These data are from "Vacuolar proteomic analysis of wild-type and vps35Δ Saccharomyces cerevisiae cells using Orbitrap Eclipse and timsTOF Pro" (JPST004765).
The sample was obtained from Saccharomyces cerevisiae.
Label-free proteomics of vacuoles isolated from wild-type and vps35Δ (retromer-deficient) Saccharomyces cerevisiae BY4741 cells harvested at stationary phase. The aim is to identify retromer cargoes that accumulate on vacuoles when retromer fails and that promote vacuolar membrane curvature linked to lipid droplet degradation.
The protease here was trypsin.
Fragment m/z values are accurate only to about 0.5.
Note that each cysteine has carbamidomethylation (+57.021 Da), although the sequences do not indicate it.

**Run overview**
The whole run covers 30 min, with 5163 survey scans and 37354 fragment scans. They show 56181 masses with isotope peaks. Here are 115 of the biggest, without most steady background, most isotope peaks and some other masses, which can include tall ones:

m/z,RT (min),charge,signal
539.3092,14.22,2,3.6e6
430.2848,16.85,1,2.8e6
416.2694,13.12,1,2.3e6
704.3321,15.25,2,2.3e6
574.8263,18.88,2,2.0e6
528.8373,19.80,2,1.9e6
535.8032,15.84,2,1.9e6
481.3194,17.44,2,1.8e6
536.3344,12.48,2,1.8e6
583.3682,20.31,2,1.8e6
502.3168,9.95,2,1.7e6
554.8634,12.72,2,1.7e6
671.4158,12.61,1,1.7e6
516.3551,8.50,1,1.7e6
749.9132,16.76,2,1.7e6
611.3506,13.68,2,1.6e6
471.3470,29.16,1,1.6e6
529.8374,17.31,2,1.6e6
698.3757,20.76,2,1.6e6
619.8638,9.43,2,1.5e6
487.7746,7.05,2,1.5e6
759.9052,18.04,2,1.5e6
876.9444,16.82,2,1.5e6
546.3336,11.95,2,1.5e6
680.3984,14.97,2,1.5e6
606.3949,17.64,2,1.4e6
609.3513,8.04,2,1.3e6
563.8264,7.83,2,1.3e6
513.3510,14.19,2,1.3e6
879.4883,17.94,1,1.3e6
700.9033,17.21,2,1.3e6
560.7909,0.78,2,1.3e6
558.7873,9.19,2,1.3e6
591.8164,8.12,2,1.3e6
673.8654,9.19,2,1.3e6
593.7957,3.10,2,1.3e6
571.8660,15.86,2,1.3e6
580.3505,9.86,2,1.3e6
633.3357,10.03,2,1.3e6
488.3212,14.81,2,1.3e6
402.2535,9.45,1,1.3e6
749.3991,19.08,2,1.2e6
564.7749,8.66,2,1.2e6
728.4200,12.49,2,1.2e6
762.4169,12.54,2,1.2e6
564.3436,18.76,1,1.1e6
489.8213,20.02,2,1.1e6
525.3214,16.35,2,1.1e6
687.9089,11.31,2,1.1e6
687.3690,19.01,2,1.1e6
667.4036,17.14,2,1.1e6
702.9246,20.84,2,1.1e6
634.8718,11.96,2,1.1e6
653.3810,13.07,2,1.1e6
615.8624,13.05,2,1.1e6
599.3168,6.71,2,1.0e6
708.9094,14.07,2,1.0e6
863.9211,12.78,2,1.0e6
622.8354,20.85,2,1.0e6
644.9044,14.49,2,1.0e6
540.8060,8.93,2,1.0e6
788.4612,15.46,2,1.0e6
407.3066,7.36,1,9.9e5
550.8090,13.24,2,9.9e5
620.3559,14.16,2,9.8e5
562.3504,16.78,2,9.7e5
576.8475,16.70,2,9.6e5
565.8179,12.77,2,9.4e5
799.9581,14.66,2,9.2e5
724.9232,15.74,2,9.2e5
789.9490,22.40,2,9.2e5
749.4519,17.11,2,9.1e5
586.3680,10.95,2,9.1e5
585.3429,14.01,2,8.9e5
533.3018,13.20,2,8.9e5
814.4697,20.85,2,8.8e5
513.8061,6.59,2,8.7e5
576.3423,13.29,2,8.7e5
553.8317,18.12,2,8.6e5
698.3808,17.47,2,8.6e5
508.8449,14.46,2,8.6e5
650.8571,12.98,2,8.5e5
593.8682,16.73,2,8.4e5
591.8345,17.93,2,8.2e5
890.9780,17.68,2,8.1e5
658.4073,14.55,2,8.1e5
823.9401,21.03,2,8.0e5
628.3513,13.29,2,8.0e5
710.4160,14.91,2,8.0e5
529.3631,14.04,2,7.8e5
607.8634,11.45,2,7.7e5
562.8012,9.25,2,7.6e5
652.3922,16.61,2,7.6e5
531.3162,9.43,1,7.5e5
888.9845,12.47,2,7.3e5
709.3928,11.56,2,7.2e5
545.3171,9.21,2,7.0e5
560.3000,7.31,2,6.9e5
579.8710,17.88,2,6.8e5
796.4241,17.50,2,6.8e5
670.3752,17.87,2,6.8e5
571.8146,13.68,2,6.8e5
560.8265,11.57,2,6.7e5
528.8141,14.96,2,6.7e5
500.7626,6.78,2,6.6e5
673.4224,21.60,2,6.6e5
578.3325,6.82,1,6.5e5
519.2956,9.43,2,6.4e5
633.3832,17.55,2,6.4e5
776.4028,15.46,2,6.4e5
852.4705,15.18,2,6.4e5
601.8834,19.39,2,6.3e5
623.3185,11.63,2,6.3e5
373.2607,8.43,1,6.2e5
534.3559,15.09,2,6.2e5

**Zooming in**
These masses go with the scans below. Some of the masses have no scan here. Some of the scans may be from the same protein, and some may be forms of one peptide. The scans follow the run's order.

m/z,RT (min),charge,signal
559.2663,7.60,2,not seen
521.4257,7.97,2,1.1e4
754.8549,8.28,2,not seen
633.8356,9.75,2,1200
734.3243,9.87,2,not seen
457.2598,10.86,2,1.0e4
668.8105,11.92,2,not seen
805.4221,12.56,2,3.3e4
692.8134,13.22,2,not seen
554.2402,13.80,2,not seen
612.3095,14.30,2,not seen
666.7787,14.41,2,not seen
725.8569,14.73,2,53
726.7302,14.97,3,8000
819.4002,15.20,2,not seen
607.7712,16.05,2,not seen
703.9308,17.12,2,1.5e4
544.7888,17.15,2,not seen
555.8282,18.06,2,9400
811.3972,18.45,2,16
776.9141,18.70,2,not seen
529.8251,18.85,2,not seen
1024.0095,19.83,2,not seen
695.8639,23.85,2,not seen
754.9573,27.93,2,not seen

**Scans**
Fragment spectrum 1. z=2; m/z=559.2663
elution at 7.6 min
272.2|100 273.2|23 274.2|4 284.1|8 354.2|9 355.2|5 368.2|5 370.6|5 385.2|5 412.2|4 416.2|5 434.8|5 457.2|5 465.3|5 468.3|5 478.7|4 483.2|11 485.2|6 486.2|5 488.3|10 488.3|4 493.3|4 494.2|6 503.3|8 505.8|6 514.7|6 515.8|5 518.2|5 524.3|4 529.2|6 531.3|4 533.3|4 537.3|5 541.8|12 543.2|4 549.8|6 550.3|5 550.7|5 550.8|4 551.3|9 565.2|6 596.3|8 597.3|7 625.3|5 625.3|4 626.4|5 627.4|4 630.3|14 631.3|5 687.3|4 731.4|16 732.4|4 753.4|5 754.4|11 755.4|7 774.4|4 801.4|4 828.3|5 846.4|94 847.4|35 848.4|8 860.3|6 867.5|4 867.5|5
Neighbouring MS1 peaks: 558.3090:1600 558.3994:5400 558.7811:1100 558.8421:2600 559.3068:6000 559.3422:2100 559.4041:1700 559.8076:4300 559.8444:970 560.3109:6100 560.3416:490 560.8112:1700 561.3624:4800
Marked peaks: 272.2 (y2 +PR), 488.3 (y4 +TD), 625.3 (y5 +H), 754.4 (y6 +E), 867.5 (y7 +I), 493.3 (b4), 630.3 (b5 +H), 731.4 (b6 +T), 846.4 (b7 +D), 631.3 (b5+i), 732.4 (b6+i), 755.4 (y6+i), 847.4 (b7+i)
Peptide call: SYIEHTDPR (99%)

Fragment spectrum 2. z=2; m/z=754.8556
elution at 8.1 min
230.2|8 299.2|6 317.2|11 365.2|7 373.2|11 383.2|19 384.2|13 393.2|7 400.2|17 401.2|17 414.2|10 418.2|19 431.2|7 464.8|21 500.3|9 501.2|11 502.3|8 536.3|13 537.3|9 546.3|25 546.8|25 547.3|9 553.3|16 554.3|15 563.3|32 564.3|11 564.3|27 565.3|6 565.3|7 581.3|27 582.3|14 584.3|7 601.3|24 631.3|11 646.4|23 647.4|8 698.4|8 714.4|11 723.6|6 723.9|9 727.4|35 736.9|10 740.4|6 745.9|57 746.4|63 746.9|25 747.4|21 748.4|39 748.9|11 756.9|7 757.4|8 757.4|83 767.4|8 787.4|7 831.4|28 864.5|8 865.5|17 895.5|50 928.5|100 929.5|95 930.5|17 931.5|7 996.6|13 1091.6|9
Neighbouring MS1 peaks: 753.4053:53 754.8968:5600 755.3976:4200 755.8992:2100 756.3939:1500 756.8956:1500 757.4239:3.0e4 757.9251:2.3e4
Marked peaks: 646.4 (y6), 831.4 (y8 +GQ), 928.5 (y9 +P), 464.8 (y9²⁺), 1091.6 (y10 +Y), 546.3 (y10²⁺), 230.2 (b2 +QT), 317.2 (b3 +S), 418.2 (b4 +T), 581.3 (b5 +Y), 757.4 (y7-NH3), 299.2 (b3-H2O), 400.2 (b4-H2O), 401.2 (b4-NH3), 563.3 (b5-H2O), 553.3 (a5), 745.9 (parent-H2O²⁺), 647.4 (y6+i)
Peptide call: QTSTYPGQGM[Oxidation]PTPK (85%)

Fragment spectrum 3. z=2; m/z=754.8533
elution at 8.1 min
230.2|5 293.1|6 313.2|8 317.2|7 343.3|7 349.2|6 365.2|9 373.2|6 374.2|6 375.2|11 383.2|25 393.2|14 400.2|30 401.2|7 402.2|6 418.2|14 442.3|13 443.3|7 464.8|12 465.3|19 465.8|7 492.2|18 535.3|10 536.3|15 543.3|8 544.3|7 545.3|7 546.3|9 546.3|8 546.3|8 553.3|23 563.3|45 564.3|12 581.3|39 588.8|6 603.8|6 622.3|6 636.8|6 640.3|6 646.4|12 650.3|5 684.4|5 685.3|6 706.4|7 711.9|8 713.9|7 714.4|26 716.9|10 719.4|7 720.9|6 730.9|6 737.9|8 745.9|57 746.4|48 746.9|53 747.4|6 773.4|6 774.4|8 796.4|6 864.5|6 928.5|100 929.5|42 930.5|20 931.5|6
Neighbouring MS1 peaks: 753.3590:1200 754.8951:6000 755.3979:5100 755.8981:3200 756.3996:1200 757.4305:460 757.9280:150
The same precursor as scan 2 and at about the same time. Recurring here: scan 2's b2, b3, b4, b5, y6, y9, y9²⁺ and y10²⁺.
Marked peaks: 442.3 (y4), 646.4 (y6 +GM[Oxidation]), 774.4 (y7 +Q), 928.5 (y9 +PG), 464.8 (y9²⁺), 546.3 (y10²⁺ +Y), 640.3 (y12²⁺ +ST), 230.2 (b2 +QT), 317.2 (b3 +S), 418.2 (b4 +T), 581.3 (b5 +Y), 400.2 (b4-H2O), 563.3 (b5-H2O), 553.3 (a5), 650.3 (a6), 745.9 (parent-H2O²⁺), 929.5 (y9+i)
Peptide call: QTSTYPGQGM[Oxidation]PTPK (99%)

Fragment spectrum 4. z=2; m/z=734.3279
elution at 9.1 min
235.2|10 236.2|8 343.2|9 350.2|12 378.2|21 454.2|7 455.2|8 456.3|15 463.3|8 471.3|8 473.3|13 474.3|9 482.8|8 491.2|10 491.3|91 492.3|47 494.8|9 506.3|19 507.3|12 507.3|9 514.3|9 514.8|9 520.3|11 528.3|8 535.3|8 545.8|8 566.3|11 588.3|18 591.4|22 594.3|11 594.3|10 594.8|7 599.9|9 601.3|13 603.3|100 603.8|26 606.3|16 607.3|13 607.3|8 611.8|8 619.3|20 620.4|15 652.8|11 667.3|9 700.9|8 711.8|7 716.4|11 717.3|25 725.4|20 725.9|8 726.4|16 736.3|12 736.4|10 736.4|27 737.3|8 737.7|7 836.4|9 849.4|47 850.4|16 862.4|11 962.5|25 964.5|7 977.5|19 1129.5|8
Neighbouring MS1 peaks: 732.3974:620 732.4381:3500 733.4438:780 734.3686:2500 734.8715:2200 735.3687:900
Marked peaks: 491.3 (y4), 606.3 (y5 +D), 849.4 (y7 +NE), 962.5 (y8 +L), 545.8 (y9²⁺ +Q), 603.3 (y10²⁺ +D), 652.8 (y11²⁺ +V), 378.2 (b3 +YVD), 506.3 (b4 +Q), 619.3 (b5 +L), 862.4 (b7 +NE), 977.5 (b8 +D), 473.3 (y4-H2O), 588.3 (y5-H2O), 717.3 (y6-H2O), 601.3 (b5-H2O), 716.4 (b6-NH3), 235.2 (a2), 350.2 (a3), 591.4 (a5), 725.4 (parent-H2O²⁺), 850.4 (y7+i)
Peptide call: YVDQLNEDPHTH (99%)

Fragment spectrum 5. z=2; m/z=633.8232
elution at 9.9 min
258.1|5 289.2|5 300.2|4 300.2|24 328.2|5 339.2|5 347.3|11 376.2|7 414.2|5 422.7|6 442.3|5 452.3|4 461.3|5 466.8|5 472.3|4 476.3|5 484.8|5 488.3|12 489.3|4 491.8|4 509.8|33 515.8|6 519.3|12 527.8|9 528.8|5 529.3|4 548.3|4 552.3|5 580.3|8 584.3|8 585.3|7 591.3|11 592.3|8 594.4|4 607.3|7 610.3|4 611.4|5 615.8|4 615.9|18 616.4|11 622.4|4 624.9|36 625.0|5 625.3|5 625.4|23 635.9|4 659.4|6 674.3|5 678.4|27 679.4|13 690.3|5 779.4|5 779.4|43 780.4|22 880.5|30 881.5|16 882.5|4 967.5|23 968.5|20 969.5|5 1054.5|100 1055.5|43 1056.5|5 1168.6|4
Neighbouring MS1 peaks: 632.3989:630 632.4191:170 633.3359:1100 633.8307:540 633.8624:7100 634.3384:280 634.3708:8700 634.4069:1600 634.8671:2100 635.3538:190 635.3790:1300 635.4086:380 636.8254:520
Marked peaks: 347.3 (y3 +LSK), 476.3 (y4 +E), 591.3 (y5 +D), 678.4 (y6 +S), 779.4 (y7 +T), 880.5 (y8 +T), 967.5 (y9 +S), 1054.5 (y10 +S), 527.8 (y10²⁺), 584.3 (y11²⁺ +L), 300.2 (b3 +VLS), 488.3 (b5 +ST), 624.9 (parent-H2O²⁺), 489.3 (b5+i), 679.4 (y6+i), 780.4 (y7+i), 881.5 (y8+i), 1055.5 (y10+i)
Peptide call: VLSSTTSDELSK (99%)

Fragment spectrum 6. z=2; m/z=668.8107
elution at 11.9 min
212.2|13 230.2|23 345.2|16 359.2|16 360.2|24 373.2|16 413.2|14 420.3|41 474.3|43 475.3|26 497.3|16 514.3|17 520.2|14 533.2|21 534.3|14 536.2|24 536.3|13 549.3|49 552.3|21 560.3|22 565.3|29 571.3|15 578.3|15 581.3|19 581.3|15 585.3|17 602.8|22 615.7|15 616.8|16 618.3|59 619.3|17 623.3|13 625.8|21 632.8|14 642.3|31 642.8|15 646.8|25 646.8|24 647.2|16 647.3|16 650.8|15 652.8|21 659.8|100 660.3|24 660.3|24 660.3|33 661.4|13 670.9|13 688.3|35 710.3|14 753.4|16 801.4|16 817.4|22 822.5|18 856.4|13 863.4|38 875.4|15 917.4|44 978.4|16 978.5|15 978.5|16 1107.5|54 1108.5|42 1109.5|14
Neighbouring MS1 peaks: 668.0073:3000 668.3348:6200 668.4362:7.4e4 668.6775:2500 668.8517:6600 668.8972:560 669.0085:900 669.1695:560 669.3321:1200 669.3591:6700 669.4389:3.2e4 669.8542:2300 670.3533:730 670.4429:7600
Marked peaks: 420.3 (y3 +WSK), 549.3 (y4 +E), 863.4 (y6 +WQ), 978.4 (y7 +D), 1107.5 (y8 +E), 618.3 (y9²⁺ +K), 230.2 (b2 +TK), 359.2 (b3 +E), 474.3 (b4 +D), 917.4 (b7 +WQE), 212.2 (b2-H2O), 642.3 (b5-H2O), 659.8 (parent-H2O²⁺), 1108.5 (y8+i)
Peptide call: TKEDWQEWSK (99%)

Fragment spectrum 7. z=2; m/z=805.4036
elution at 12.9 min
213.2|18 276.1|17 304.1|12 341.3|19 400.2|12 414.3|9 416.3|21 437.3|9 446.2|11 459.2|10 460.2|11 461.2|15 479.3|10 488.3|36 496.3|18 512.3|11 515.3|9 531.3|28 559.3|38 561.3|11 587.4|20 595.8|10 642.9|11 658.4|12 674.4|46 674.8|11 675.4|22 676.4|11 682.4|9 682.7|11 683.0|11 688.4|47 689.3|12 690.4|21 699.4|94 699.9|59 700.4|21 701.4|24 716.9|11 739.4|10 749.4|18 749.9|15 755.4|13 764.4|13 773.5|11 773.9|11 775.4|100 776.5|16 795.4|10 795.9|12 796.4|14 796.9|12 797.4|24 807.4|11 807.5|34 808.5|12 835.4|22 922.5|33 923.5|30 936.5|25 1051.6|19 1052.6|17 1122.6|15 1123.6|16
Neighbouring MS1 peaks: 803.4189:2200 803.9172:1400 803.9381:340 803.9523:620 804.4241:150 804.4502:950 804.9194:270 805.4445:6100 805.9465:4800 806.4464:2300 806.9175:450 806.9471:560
Marked peaks: 416.3 (y3 +LQR), 587.4 (y5 +GN), 674.4 (y6 +S), 775.4 (y7 +T), 922.5 (y8 +F), 1051.6 (y9 +E), 1122.6 (y10 +A), 699.4 (y12²⁺ +QM[Oxidation]), 213.2 (b2 +IV), 341.3 (b3 +Q), 488.3 (b4 +M[Oxidation]), 559.3 (b5 +A), 688.4 (b6 +E), 835.4 (b7 +F), 936.5 (b8 +T), 512.3 (y4-H2O), 460.2 (a4), 531.3 (a5), 807.4 (a7), 796.4 (parent-H2O²⁺), 689.3 (b6+i), 776.5 (y7+i)
Peptide call: IVQM[Oxidation]AEFTSGNLQR (99%)

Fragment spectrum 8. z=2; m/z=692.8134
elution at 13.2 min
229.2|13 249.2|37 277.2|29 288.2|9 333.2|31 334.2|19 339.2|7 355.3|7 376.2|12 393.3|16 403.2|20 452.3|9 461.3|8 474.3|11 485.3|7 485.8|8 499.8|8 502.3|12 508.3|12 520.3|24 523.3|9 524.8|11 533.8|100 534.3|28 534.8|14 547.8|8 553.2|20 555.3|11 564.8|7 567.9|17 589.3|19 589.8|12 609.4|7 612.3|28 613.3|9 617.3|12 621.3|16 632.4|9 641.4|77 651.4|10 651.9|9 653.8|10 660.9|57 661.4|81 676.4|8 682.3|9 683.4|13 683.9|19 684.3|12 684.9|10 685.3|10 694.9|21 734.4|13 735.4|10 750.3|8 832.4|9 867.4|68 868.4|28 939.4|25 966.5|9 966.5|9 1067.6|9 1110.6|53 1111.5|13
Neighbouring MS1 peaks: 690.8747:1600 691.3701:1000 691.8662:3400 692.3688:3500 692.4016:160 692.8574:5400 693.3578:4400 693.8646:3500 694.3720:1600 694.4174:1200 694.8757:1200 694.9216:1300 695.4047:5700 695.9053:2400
Marked peaks: 333.2 (y2 +WK), 832.4 (y6), 485.3 (y7²⁺ +H), 533.8 (y8²⁺ +P), 553.2 (b4), 682.3 (b5 +E), 939.4 (b7 +EQ), 683.9 (parent-H2O²⁺)
Peptide call: [Acetyl]-M[Oxidation]EPHEEQIWK (98%)

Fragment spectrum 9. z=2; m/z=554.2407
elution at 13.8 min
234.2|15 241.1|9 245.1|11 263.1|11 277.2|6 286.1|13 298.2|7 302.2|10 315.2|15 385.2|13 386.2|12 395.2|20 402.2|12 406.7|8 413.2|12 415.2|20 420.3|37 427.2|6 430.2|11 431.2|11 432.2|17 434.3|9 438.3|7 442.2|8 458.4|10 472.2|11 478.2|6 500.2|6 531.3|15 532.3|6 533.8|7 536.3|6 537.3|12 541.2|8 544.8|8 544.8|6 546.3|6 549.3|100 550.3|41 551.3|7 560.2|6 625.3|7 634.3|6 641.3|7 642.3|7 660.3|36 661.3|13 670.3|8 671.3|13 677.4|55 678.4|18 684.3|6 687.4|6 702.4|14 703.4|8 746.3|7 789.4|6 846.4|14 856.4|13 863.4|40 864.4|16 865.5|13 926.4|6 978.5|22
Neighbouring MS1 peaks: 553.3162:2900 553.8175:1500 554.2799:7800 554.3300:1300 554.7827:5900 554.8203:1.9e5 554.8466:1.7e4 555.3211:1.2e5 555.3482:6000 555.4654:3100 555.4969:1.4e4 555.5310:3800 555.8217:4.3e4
Compared with scan 6, the neutral mass is about 229.14 Da lighter. The peaks in common include that scan's y3, y4, y6 and y7. Moved by the same mass: scan 6's b4 to 245.1 (b2 here).
Marked peaks: 234.2 (y2 +SK), 420.3 (y3 +W), 549.3 (y4 +E), 677.4 (y5 +Q), 863.4 (y6 +W), 432.2 (y6²⁺), 978.5 (y7 +D), 245.1 (b2 +ED), 431.2 (b3 +W), 402.2 (y3-H2O), 413.2 (b3-H2O), 541.2 (b4-H2O), 670.3 (b5-H2O), 671.3 (b5-NH3), 856.4 (b6-H2O), 531.3 (y4-H2O or a4), 660.3 (y5-NH3 or a5), 846.4 (y6-NH3 or a6), 550.3 (y4+i), 678.4 (y5+i), 864.4 (y6+i)
Peptide call: EDWQEWSK (99%)

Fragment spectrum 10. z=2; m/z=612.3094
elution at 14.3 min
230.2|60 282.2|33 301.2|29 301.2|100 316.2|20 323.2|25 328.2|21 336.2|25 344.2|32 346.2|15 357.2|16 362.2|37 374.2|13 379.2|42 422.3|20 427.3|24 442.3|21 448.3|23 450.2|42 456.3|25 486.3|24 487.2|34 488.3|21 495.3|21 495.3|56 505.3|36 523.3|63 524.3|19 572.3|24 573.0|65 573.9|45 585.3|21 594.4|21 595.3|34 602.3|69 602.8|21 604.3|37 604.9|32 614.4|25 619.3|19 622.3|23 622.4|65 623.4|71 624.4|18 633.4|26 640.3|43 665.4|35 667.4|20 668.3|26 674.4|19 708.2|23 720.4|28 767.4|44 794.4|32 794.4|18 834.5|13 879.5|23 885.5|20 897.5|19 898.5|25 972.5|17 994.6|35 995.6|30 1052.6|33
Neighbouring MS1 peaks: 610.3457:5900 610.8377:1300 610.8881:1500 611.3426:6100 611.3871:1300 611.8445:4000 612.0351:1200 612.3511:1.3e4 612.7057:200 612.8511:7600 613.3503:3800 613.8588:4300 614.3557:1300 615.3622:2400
Marked peaks: 230.2 (y2 +PN), 448.3 (y4 +FA), 505.3 (y5 +G), 602.3 (y6 +P), 523.3 (b5), 622.4 (b6 +V), 994.6 (b10), 487.2 (y5-H2O), 585.3 (y6-NH3), 495.3 (a5), 594.4 (a6), 301.2 (y3 or a3), 524.3 (b5+i)
Peptide call: SIQGHVPGFAPN (99%)

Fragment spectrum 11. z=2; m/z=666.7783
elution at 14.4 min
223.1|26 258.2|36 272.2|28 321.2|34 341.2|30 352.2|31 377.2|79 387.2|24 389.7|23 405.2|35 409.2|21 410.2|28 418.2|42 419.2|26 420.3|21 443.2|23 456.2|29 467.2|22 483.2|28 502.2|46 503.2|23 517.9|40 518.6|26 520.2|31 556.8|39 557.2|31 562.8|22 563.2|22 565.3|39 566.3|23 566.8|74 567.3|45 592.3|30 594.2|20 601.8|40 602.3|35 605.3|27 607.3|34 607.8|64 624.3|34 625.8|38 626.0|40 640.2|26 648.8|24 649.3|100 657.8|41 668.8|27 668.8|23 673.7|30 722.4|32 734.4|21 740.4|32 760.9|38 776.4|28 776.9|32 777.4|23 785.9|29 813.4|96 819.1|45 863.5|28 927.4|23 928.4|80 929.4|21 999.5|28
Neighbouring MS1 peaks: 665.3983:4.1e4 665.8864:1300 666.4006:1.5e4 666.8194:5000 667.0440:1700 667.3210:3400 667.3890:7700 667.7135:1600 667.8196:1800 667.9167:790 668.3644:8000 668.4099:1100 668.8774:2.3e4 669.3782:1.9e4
Marked peaks: 418.2 (y4), 565.3 (y5 +M[Oxidation]), 813.4 (y7 +FT), 928.4 (y8 +D), 566.8 (y10²⁺ +GF), 602.3 (y11²⁺ +A), 258.2 (b3 +EAG), 405.2 (b4 +F), 520.2 (b5 +D), 387.2 (b4-H2O), 502.2 (b5-H2O), 377.2 (a4), 649.3 (b6-H2O or y6-NH3), 657.8 (parent-H2O²⁺), 929.4 (y8+i)
Peptide call: EAGFDFTM[Oxidation]GGER (99%)

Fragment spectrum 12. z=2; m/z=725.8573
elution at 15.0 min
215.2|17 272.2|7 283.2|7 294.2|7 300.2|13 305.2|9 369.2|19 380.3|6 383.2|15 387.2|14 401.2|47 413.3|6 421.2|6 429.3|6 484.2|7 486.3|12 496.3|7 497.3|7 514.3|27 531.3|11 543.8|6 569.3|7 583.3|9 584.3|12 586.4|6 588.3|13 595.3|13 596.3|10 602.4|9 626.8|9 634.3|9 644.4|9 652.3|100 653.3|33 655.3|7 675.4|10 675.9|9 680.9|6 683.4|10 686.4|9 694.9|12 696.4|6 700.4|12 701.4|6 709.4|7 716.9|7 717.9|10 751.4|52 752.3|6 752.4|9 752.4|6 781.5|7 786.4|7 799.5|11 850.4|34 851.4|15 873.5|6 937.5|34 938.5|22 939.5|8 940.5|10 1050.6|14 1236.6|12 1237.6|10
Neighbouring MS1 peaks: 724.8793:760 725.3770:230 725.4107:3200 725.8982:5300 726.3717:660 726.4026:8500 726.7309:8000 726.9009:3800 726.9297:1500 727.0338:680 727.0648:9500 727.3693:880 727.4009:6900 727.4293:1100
Marked peaks: 294.2 (y2 +M[Oxidation]K), 595.3 (y5 +GED), 652.3 (y6 +G), 751.4 (y7 +V), 850.4 (y8 +V), 937.5 (y9 +S), 1050.6 (y10 +L), 1236.6 (y12 +GE), 675.4 (y13²⁺ +I), 215.2 (b2 +TI), 272.2 (b3 +G), 401.2 (b4 +E), 514.3 (b5 +L), 700.4 (b7 +SV), 799.5 (b8 +V), 634.3 (y6-H2O), 383.2 (b4-H2O), 496.3 (b5-H2O), 583.3 (b6-H2O), 584.3 (b6-NH3), 781.5 (b8-H2O), 486.3 (a5), 716.9 (parent-H2O²⁺), 653.3 (y6+i), 701.4 (b7+i), 752.3 (y7+i), 851.4 (y8+i), 938.5 (y9+i), 1237.6 (y12+i)
Peptide call: TIGELSVVGGEDM[Oxidation]K (99%)

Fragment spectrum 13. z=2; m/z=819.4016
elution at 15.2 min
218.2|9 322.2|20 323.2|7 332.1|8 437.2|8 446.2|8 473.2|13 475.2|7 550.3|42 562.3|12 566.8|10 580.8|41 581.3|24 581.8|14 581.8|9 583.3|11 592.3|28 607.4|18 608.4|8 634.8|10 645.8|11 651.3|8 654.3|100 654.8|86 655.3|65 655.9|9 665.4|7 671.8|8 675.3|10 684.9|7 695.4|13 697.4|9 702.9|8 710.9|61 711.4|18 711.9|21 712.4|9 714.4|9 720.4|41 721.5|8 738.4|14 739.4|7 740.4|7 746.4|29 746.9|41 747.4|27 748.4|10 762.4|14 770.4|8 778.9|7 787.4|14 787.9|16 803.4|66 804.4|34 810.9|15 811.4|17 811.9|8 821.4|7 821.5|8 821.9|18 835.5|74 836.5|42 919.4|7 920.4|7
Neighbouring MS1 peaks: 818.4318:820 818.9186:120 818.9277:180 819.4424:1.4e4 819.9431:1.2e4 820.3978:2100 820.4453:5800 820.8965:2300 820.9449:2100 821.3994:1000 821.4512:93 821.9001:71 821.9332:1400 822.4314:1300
Marked peaks: 218.2 (y2 +AQ), 592.3 (y5 +NM[Oxidation]I), 803.4 (y7 +PN), 322.2 (b3 +LAH), 437.2 (b4 +D), 550.3 (b5 +L), 607.4 (b6 +G), 720.4 (b7 +L), 835.5 (b8 +D), 580.8 (b11²⁺ +PNN), 654.3 (b12²⁺ +M[Oxidation]), 710.9 (b13²⁺ +I), 608.4 (b6+i), 721.5 (b7+i), 804.4 (y7+i), 836.5 (b8+i)
Peptide call: LAHDLGLDPNNM[Oxidation]IAQ (99%)

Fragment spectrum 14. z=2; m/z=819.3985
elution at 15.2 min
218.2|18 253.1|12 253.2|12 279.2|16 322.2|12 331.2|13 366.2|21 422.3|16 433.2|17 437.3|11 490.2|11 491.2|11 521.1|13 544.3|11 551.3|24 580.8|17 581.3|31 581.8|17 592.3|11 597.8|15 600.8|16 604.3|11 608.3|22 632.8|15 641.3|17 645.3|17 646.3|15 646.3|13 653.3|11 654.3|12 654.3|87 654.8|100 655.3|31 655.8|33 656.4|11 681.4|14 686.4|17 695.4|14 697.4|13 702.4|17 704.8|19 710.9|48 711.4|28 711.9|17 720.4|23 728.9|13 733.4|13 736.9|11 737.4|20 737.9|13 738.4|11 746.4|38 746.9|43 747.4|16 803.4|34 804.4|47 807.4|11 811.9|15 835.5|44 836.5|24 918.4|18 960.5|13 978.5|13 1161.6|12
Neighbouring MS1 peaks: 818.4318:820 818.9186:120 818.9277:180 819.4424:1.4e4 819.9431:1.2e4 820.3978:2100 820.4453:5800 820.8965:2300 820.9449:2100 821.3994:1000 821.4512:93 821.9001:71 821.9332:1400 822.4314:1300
The same precursor as scan 13 and at about the same time. The peaks in common include scan 13's b4, b7, b8, b12²⁺, b13²⁺, y2, y5 and y7.
Marked peaks: 218.2 (y2 +AQ), 331.2 (y3 +I), 592.3 (y5 +NM[Oxidation]), 803.4 (y7 +PN), 918.4 (y8 +D), 322.2 (b3 +LAH), 437.3 (b4 +D), 720.4 (b7 +LGL), 835.5 (b8 +D), 654.3 (b12²⁺), 710.9 (b13²⁺ +I), 746.4 (b14²⁺ +A), 702.4 (b7-H2O), 807.4 (a8), 836.5 (b8+i)
Peptide call: LAHDLGLDPNNM[Oxidation]IAQ (99%)

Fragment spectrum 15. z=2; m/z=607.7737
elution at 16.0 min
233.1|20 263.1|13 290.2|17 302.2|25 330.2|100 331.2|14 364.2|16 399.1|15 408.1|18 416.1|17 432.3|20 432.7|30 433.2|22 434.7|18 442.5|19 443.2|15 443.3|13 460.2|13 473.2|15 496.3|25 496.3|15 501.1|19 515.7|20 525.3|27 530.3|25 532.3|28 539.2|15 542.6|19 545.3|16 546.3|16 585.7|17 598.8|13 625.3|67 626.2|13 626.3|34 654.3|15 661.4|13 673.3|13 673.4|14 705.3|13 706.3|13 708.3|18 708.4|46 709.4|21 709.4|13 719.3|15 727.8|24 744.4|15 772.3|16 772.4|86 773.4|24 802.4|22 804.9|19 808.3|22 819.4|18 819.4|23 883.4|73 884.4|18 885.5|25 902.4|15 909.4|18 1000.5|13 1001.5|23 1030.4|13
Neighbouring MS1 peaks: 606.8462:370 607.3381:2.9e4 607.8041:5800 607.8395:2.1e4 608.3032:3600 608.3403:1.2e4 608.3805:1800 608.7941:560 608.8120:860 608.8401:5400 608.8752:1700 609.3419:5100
Marked peaks: 496.3 (y4), 625.3 (y5 +E), 772.4 (y6 +F), 885.5 (y7 +L), 1000.5 (y8 +D), 330.2 (b3 +DVD), 443.2 (b4 +L), 719.3 (b6 +FE), 302.2 (a3), 598.8 (parent-H2O²⁺), 626.2 (y5+i), 773.4 (y6+i)
Peptide call: DVDLFEM[Oxidation]SSR (95%)

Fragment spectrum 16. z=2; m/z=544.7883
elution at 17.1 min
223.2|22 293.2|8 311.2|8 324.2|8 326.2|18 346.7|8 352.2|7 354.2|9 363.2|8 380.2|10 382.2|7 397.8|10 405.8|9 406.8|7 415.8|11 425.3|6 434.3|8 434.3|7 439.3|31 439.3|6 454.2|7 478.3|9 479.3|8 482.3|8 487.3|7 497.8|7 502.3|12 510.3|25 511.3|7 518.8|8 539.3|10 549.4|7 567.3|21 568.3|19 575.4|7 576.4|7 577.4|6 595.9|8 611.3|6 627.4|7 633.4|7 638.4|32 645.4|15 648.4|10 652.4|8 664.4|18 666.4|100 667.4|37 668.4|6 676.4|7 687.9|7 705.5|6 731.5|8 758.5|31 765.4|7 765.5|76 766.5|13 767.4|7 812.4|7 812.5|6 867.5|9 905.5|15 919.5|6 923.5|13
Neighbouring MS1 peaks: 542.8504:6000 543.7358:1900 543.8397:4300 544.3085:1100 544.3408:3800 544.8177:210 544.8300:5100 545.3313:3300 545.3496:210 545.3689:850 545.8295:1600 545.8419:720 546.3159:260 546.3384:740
Marked peaks: 223.2 (y2 +GF), 439.3 (y4 +DT), 352.2 (b3 +LTH), 765.5 (b7), 923.5 (b9 +TG), 478.3 (y5-H2O), 575.4 (b5-H2O), 633.4 (b6-NH3), 905.5 (b9-H2O), 766.5 (b7+i)
Peptide call: LTHLKGDTGF (40%)

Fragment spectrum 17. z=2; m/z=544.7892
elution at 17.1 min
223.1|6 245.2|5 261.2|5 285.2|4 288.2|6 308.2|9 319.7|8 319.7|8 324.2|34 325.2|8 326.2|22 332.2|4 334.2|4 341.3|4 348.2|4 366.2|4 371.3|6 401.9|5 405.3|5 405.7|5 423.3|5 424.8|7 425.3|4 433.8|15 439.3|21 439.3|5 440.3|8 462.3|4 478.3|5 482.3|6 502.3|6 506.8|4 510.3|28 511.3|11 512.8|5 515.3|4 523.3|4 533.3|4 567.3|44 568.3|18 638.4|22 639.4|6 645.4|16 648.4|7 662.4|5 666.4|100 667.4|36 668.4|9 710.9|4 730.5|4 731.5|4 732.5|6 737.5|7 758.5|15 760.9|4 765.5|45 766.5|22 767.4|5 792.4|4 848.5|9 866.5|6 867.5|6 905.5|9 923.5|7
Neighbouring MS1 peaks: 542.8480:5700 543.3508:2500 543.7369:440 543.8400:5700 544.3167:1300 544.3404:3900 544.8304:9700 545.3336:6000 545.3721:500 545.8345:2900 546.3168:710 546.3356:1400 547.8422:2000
Marked peaks: 223.1 (y2 +GF), 439.3 (y4 +DT), 765.5 (b7), 866.5 (b8 +T), 433.8 (b8²⁺), 923.5 (b9 +G), 478.3 (y5-H2O), 334.2 (b3-H2O), 848.5 (b8-H2O), 905.5 (b9-H2O), 324.2 (y3 or a3), 766.5 (b7+i)
Peptide call: LTHLKGDTGF (95%)

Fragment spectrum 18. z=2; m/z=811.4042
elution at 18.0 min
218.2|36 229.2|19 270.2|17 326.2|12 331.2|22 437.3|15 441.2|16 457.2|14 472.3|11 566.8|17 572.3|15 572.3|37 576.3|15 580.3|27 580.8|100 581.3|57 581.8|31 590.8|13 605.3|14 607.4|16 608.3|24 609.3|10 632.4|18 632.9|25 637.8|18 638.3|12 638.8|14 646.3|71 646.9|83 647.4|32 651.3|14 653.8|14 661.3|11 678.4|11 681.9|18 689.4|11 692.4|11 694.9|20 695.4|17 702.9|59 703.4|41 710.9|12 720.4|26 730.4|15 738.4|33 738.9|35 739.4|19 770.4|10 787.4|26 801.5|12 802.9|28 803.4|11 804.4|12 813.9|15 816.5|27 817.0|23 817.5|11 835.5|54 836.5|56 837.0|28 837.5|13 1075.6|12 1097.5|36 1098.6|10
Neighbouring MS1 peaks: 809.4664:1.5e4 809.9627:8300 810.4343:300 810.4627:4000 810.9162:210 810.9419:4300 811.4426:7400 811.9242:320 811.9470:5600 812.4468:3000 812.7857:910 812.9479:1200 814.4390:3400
Relative to scan 14, this peptide measures about 15.99 Da lighter. Shared peaks include that scan's b4, b7, b8, y2 and y3. Shifted by that mass, divided by the ion's charge: that scan's b12²⁺ to 646.3, b13²⁺ to 702.9, b14²⁺ to 738.4, y5 to 576.3, y7 to 787.4.
Marked peaks: 218.2 (y2 +AQ), 331.2 (y3 +I), 576.3 (y5 +NM), 787.4 (y7 +PN), 437.3 (b4), 607.4 (b6 +LG), 720.4 (b7 +L), 835.5 (b8 +D), 580.8 (b11²⁺ +PNN), 646.3 (b12²⁺ +M), 702.9 (b13²⁺ +I), 738.4 (b14²⁺ +A), 770.4 (y7-NH3), 692.4 (a7)
Peptide call: LAHDLGLDPNNMIAQ (99%)

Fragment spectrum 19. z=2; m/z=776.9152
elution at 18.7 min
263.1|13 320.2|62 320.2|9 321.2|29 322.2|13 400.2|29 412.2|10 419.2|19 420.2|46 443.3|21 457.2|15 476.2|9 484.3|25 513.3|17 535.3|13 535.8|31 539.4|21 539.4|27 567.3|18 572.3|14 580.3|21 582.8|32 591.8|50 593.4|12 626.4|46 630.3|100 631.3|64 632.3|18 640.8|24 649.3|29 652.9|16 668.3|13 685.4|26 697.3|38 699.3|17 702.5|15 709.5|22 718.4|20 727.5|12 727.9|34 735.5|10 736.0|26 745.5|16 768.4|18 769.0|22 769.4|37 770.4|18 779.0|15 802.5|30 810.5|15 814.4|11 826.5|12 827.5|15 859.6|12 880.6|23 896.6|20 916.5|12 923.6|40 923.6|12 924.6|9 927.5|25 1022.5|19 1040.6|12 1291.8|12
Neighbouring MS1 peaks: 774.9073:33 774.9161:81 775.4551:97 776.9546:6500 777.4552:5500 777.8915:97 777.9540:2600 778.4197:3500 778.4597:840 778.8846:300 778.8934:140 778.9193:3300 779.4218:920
Marked peaks: 320.2 (y3 +GPM[Oxidation]), 419.2 (y4 +V), 476.2 (y5 +G), 630.3 (y7 +PG), 826.5 (y9 +PV), 927.5 (y10 +T), 1040.6 (y11 +I), 400.2 (b3 +YVH), 513.3 (b4 +L), 626.4 (b5 +I), 727.5 (b6 +T), 923.6 (b8 +PV), 709.5 (b6-H2O), 263.1 (y2 or b2)
Peptide call: YVHLITPVPGGVGPM[Oxidation] (99%)

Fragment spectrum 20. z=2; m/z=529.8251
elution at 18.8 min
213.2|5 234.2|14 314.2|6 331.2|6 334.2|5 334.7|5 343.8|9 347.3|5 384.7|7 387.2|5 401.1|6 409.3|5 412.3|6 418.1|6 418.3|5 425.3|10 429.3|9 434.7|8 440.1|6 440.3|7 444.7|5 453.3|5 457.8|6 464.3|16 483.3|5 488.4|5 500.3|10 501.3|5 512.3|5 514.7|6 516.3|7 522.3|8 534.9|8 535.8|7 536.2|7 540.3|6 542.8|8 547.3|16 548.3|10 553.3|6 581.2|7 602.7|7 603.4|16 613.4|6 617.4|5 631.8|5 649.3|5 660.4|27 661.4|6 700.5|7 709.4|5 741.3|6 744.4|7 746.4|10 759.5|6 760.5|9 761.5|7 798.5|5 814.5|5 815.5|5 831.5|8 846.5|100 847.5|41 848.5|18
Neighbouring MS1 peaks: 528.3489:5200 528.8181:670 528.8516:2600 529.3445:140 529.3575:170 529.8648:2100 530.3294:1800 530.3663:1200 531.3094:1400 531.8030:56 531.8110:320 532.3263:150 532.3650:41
Marked peaks: 234.2 (y2 +SK), 347.3 (y3 +I), 418.3 (y4 +A), 547.3 (y5 +E), 660.4 (y6 +I), 759.5 (y7 +V), 846.5 (y8 +S), 213.2 (b2 +LV), 512.3 (b5 +SVI), 464.3 (y9-H2O²⁺), 661.4 (y6+i), 847.5 (y8+i)
Peptide call: LVSVIEAISK (99%)

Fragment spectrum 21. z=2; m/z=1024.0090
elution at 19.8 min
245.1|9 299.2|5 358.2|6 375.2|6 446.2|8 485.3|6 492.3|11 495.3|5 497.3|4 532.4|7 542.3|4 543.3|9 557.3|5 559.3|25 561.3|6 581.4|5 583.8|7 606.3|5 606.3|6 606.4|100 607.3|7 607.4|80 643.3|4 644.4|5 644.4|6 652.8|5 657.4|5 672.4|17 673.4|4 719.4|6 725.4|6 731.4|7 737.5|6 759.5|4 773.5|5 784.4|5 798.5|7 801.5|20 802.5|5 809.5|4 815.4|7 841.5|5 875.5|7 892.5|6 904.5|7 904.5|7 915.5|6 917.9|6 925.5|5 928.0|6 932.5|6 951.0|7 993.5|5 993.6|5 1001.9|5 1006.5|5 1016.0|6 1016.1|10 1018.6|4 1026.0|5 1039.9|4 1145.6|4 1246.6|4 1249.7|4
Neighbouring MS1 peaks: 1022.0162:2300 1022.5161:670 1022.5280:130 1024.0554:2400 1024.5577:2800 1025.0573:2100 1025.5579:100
Marked peaks: 606.4 (y5), 719.4 (y6 +L), 1018.6 (y9 +DPS), 1246.6 (y12 +GGN), 299.2 (b3 +ALN), 446.2 (b4 +M[Oxidation]), 559.3 (b5 +L), 672.4 (b6 +L), 801.5 (b7 +E), 915.5 (b9 +GG), 492.3 (y4-NH3), 542.3 (b5-NH3), 784.4 (b7-NH3), 841.5 (b8-NH3), 644.4 (a6), 773.5 (a7), 607.3 (y5+i), 673.4 (b6+i), 802.5 (b7+i)
Peptide call: ALNM[Oxidation]LLEGGNDPSLPNTFK (99%)

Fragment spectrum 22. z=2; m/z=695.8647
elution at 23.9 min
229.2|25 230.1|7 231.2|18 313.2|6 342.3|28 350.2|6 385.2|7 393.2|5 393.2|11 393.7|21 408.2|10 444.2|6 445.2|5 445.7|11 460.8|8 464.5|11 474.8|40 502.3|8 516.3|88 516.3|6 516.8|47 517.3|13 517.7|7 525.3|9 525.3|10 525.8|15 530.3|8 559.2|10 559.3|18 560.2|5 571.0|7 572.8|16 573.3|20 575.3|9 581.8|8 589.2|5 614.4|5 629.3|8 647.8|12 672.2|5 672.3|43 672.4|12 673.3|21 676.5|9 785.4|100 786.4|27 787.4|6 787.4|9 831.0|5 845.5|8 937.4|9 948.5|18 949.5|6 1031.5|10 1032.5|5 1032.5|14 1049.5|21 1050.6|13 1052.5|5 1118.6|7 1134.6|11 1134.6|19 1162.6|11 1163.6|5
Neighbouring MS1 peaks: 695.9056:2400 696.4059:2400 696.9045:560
Marked peaks: 229.2 (y2 +PL), 342.3 (y3 +L), 444.2 (b4), 559.3 (b5 +D), 672.3 (b6 +L), 785.4 (b7 +I), 393.2 (b7²⁺), 948.5 (b8 +Y), 474.8 (b8²⁺), 1049.5 (b9 +T), 525.3 (b9²⁺), 1162.6 (b10 +L), 581.8 (b10²⁺), 1031.5 (b9-H2O), 1032.5 (b9-NH3), 516.3 (b9-H2O²⁺), 1134.6 (a10), 560.2 (b5+i), 786.4 (b7+i), 949.5 (b8+i), 1050.6 (b9+i), 1163.6 (b10+i)
Peptide call: RDGDDLIYTLPL (99%)

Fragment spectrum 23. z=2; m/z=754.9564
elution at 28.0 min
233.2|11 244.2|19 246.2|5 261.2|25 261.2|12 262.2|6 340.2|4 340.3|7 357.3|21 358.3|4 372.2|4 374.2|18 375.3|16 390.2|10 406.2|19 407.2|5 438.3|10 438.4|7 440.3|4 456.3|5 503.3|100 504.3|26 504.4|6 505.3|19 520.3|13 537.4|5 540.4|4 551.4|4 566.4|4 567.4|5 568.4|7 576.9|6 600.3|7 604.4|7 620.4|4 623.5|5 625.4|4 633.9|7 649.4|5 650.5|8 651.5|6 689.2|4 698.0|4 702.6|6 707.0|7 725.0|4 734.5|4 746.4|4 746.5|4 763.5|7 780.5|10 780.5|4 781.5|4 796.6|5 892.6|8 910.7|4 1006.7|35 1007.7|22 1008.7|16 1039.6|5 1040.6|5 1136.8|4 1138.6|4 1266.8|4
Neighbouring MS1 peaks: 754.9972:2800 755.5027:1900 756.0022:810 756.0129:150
Marked peaks: 244.2 (y2 +PK), 357.3 (y3 +L), 796.6 (y7), 1006.7 (y9 +PL), 568.4 (y10²⁺ +E), 261.2 (b2 +PY), 374.2 (b3 +I), 503.3 (b4 +E), 600.3 (b5 +P), 1039.6 (b9), 340.3 (y3-NH3), 551.4 (y5-H2O), 892.6 (y8-NH3), 233.2 (a2), 358.3 (y3+i), 504.3 (b4+i), 1007.7 (y9+i)
Peptide call: PYIEPLLNVLLPK (99%)

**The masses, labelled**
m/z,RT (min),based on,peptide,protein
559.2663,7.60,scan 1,SYIEHTDPR,TOR1
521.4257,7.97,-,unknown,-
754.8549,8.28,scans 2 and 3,QTSTYPGQGM[Oxidation]PTPK,SIS1
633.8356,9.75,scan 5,VLSSTTSDELSK,TOR1
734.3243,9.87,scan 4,YVDQLNEDPHTH,ADE3
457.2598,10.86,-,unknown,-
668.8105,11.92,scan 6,TKEDWQEWSK,TOR1
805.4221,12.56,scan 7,IVQM[Oxidation]AEFTSGNLQR,TOR1
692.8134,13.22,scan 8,[Acetyl]-M[Oxidation]EPHEEQIWK,TOR1
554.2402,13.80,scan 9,EDWQEWSK,TOR1
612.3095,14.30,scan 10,SIQGHVPGFAPN,ADE3
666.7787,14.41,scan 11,EAGFDFTM[Oxidation]GGER,ADE3
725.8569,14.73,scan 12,TIGELSVVGGEDM[Oxidation]K,TOR1
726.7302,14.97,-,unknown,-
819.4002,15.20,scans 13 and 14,LAHDLGLDPNNM[Oxidation]IAQ,TOR1
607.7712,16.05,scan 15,DVDLFEM[Oxidation]SSR,TOR1
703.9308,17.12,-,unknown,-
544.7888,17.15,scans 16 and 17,LTHLKGDTGF,ESC8
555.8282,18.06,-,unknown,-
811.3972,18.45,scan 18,LAHDLGLDPNNMIAQ,TOR1
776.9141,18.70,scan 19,YVHLITPVPGGVGPM[Oxidation],ADE3
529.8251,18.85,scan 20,LVSVIEAISK,TOR1
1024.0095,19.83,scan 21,ALNM[Oxidation]LLEGGNDPSLPNTFK,TOR1
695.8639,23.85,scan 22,RDGDDLIYTLPL,SIS1
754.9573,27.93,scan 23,PYIEPLLNVLLPK,TOR1

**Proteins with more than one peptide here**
- Scans 1, 5, 6, 7, 8, 9, 12, 13, 14, 15, 18, 20, 21 and 23: 12 peptides of Serine/threonine-protein kinase TOR1 (TOR1, P35169). These scans cover residues 1-10, 591-599, 747-759, 774-787, 1013-1022, 1079-1092, 1104-1113, 1121-1132, 1229-1238, 1623-1641 and 1674-1688 of its 2470 residues.
- Scans 2, 3 and 22: 2 peptides of Protein SIS1 (SIS1, P25294). These scans cover residues 263-274 and 307-320 of its 352 residues.
- Scans 4, 10, 11 and 19: 4 peptides of C-1-tetrahydrofolate synthase, cytoplasmic (ADE3, P07245). These scans cover residues 25-36, 83-94, 269-283 and 680-691 of its 946 residues.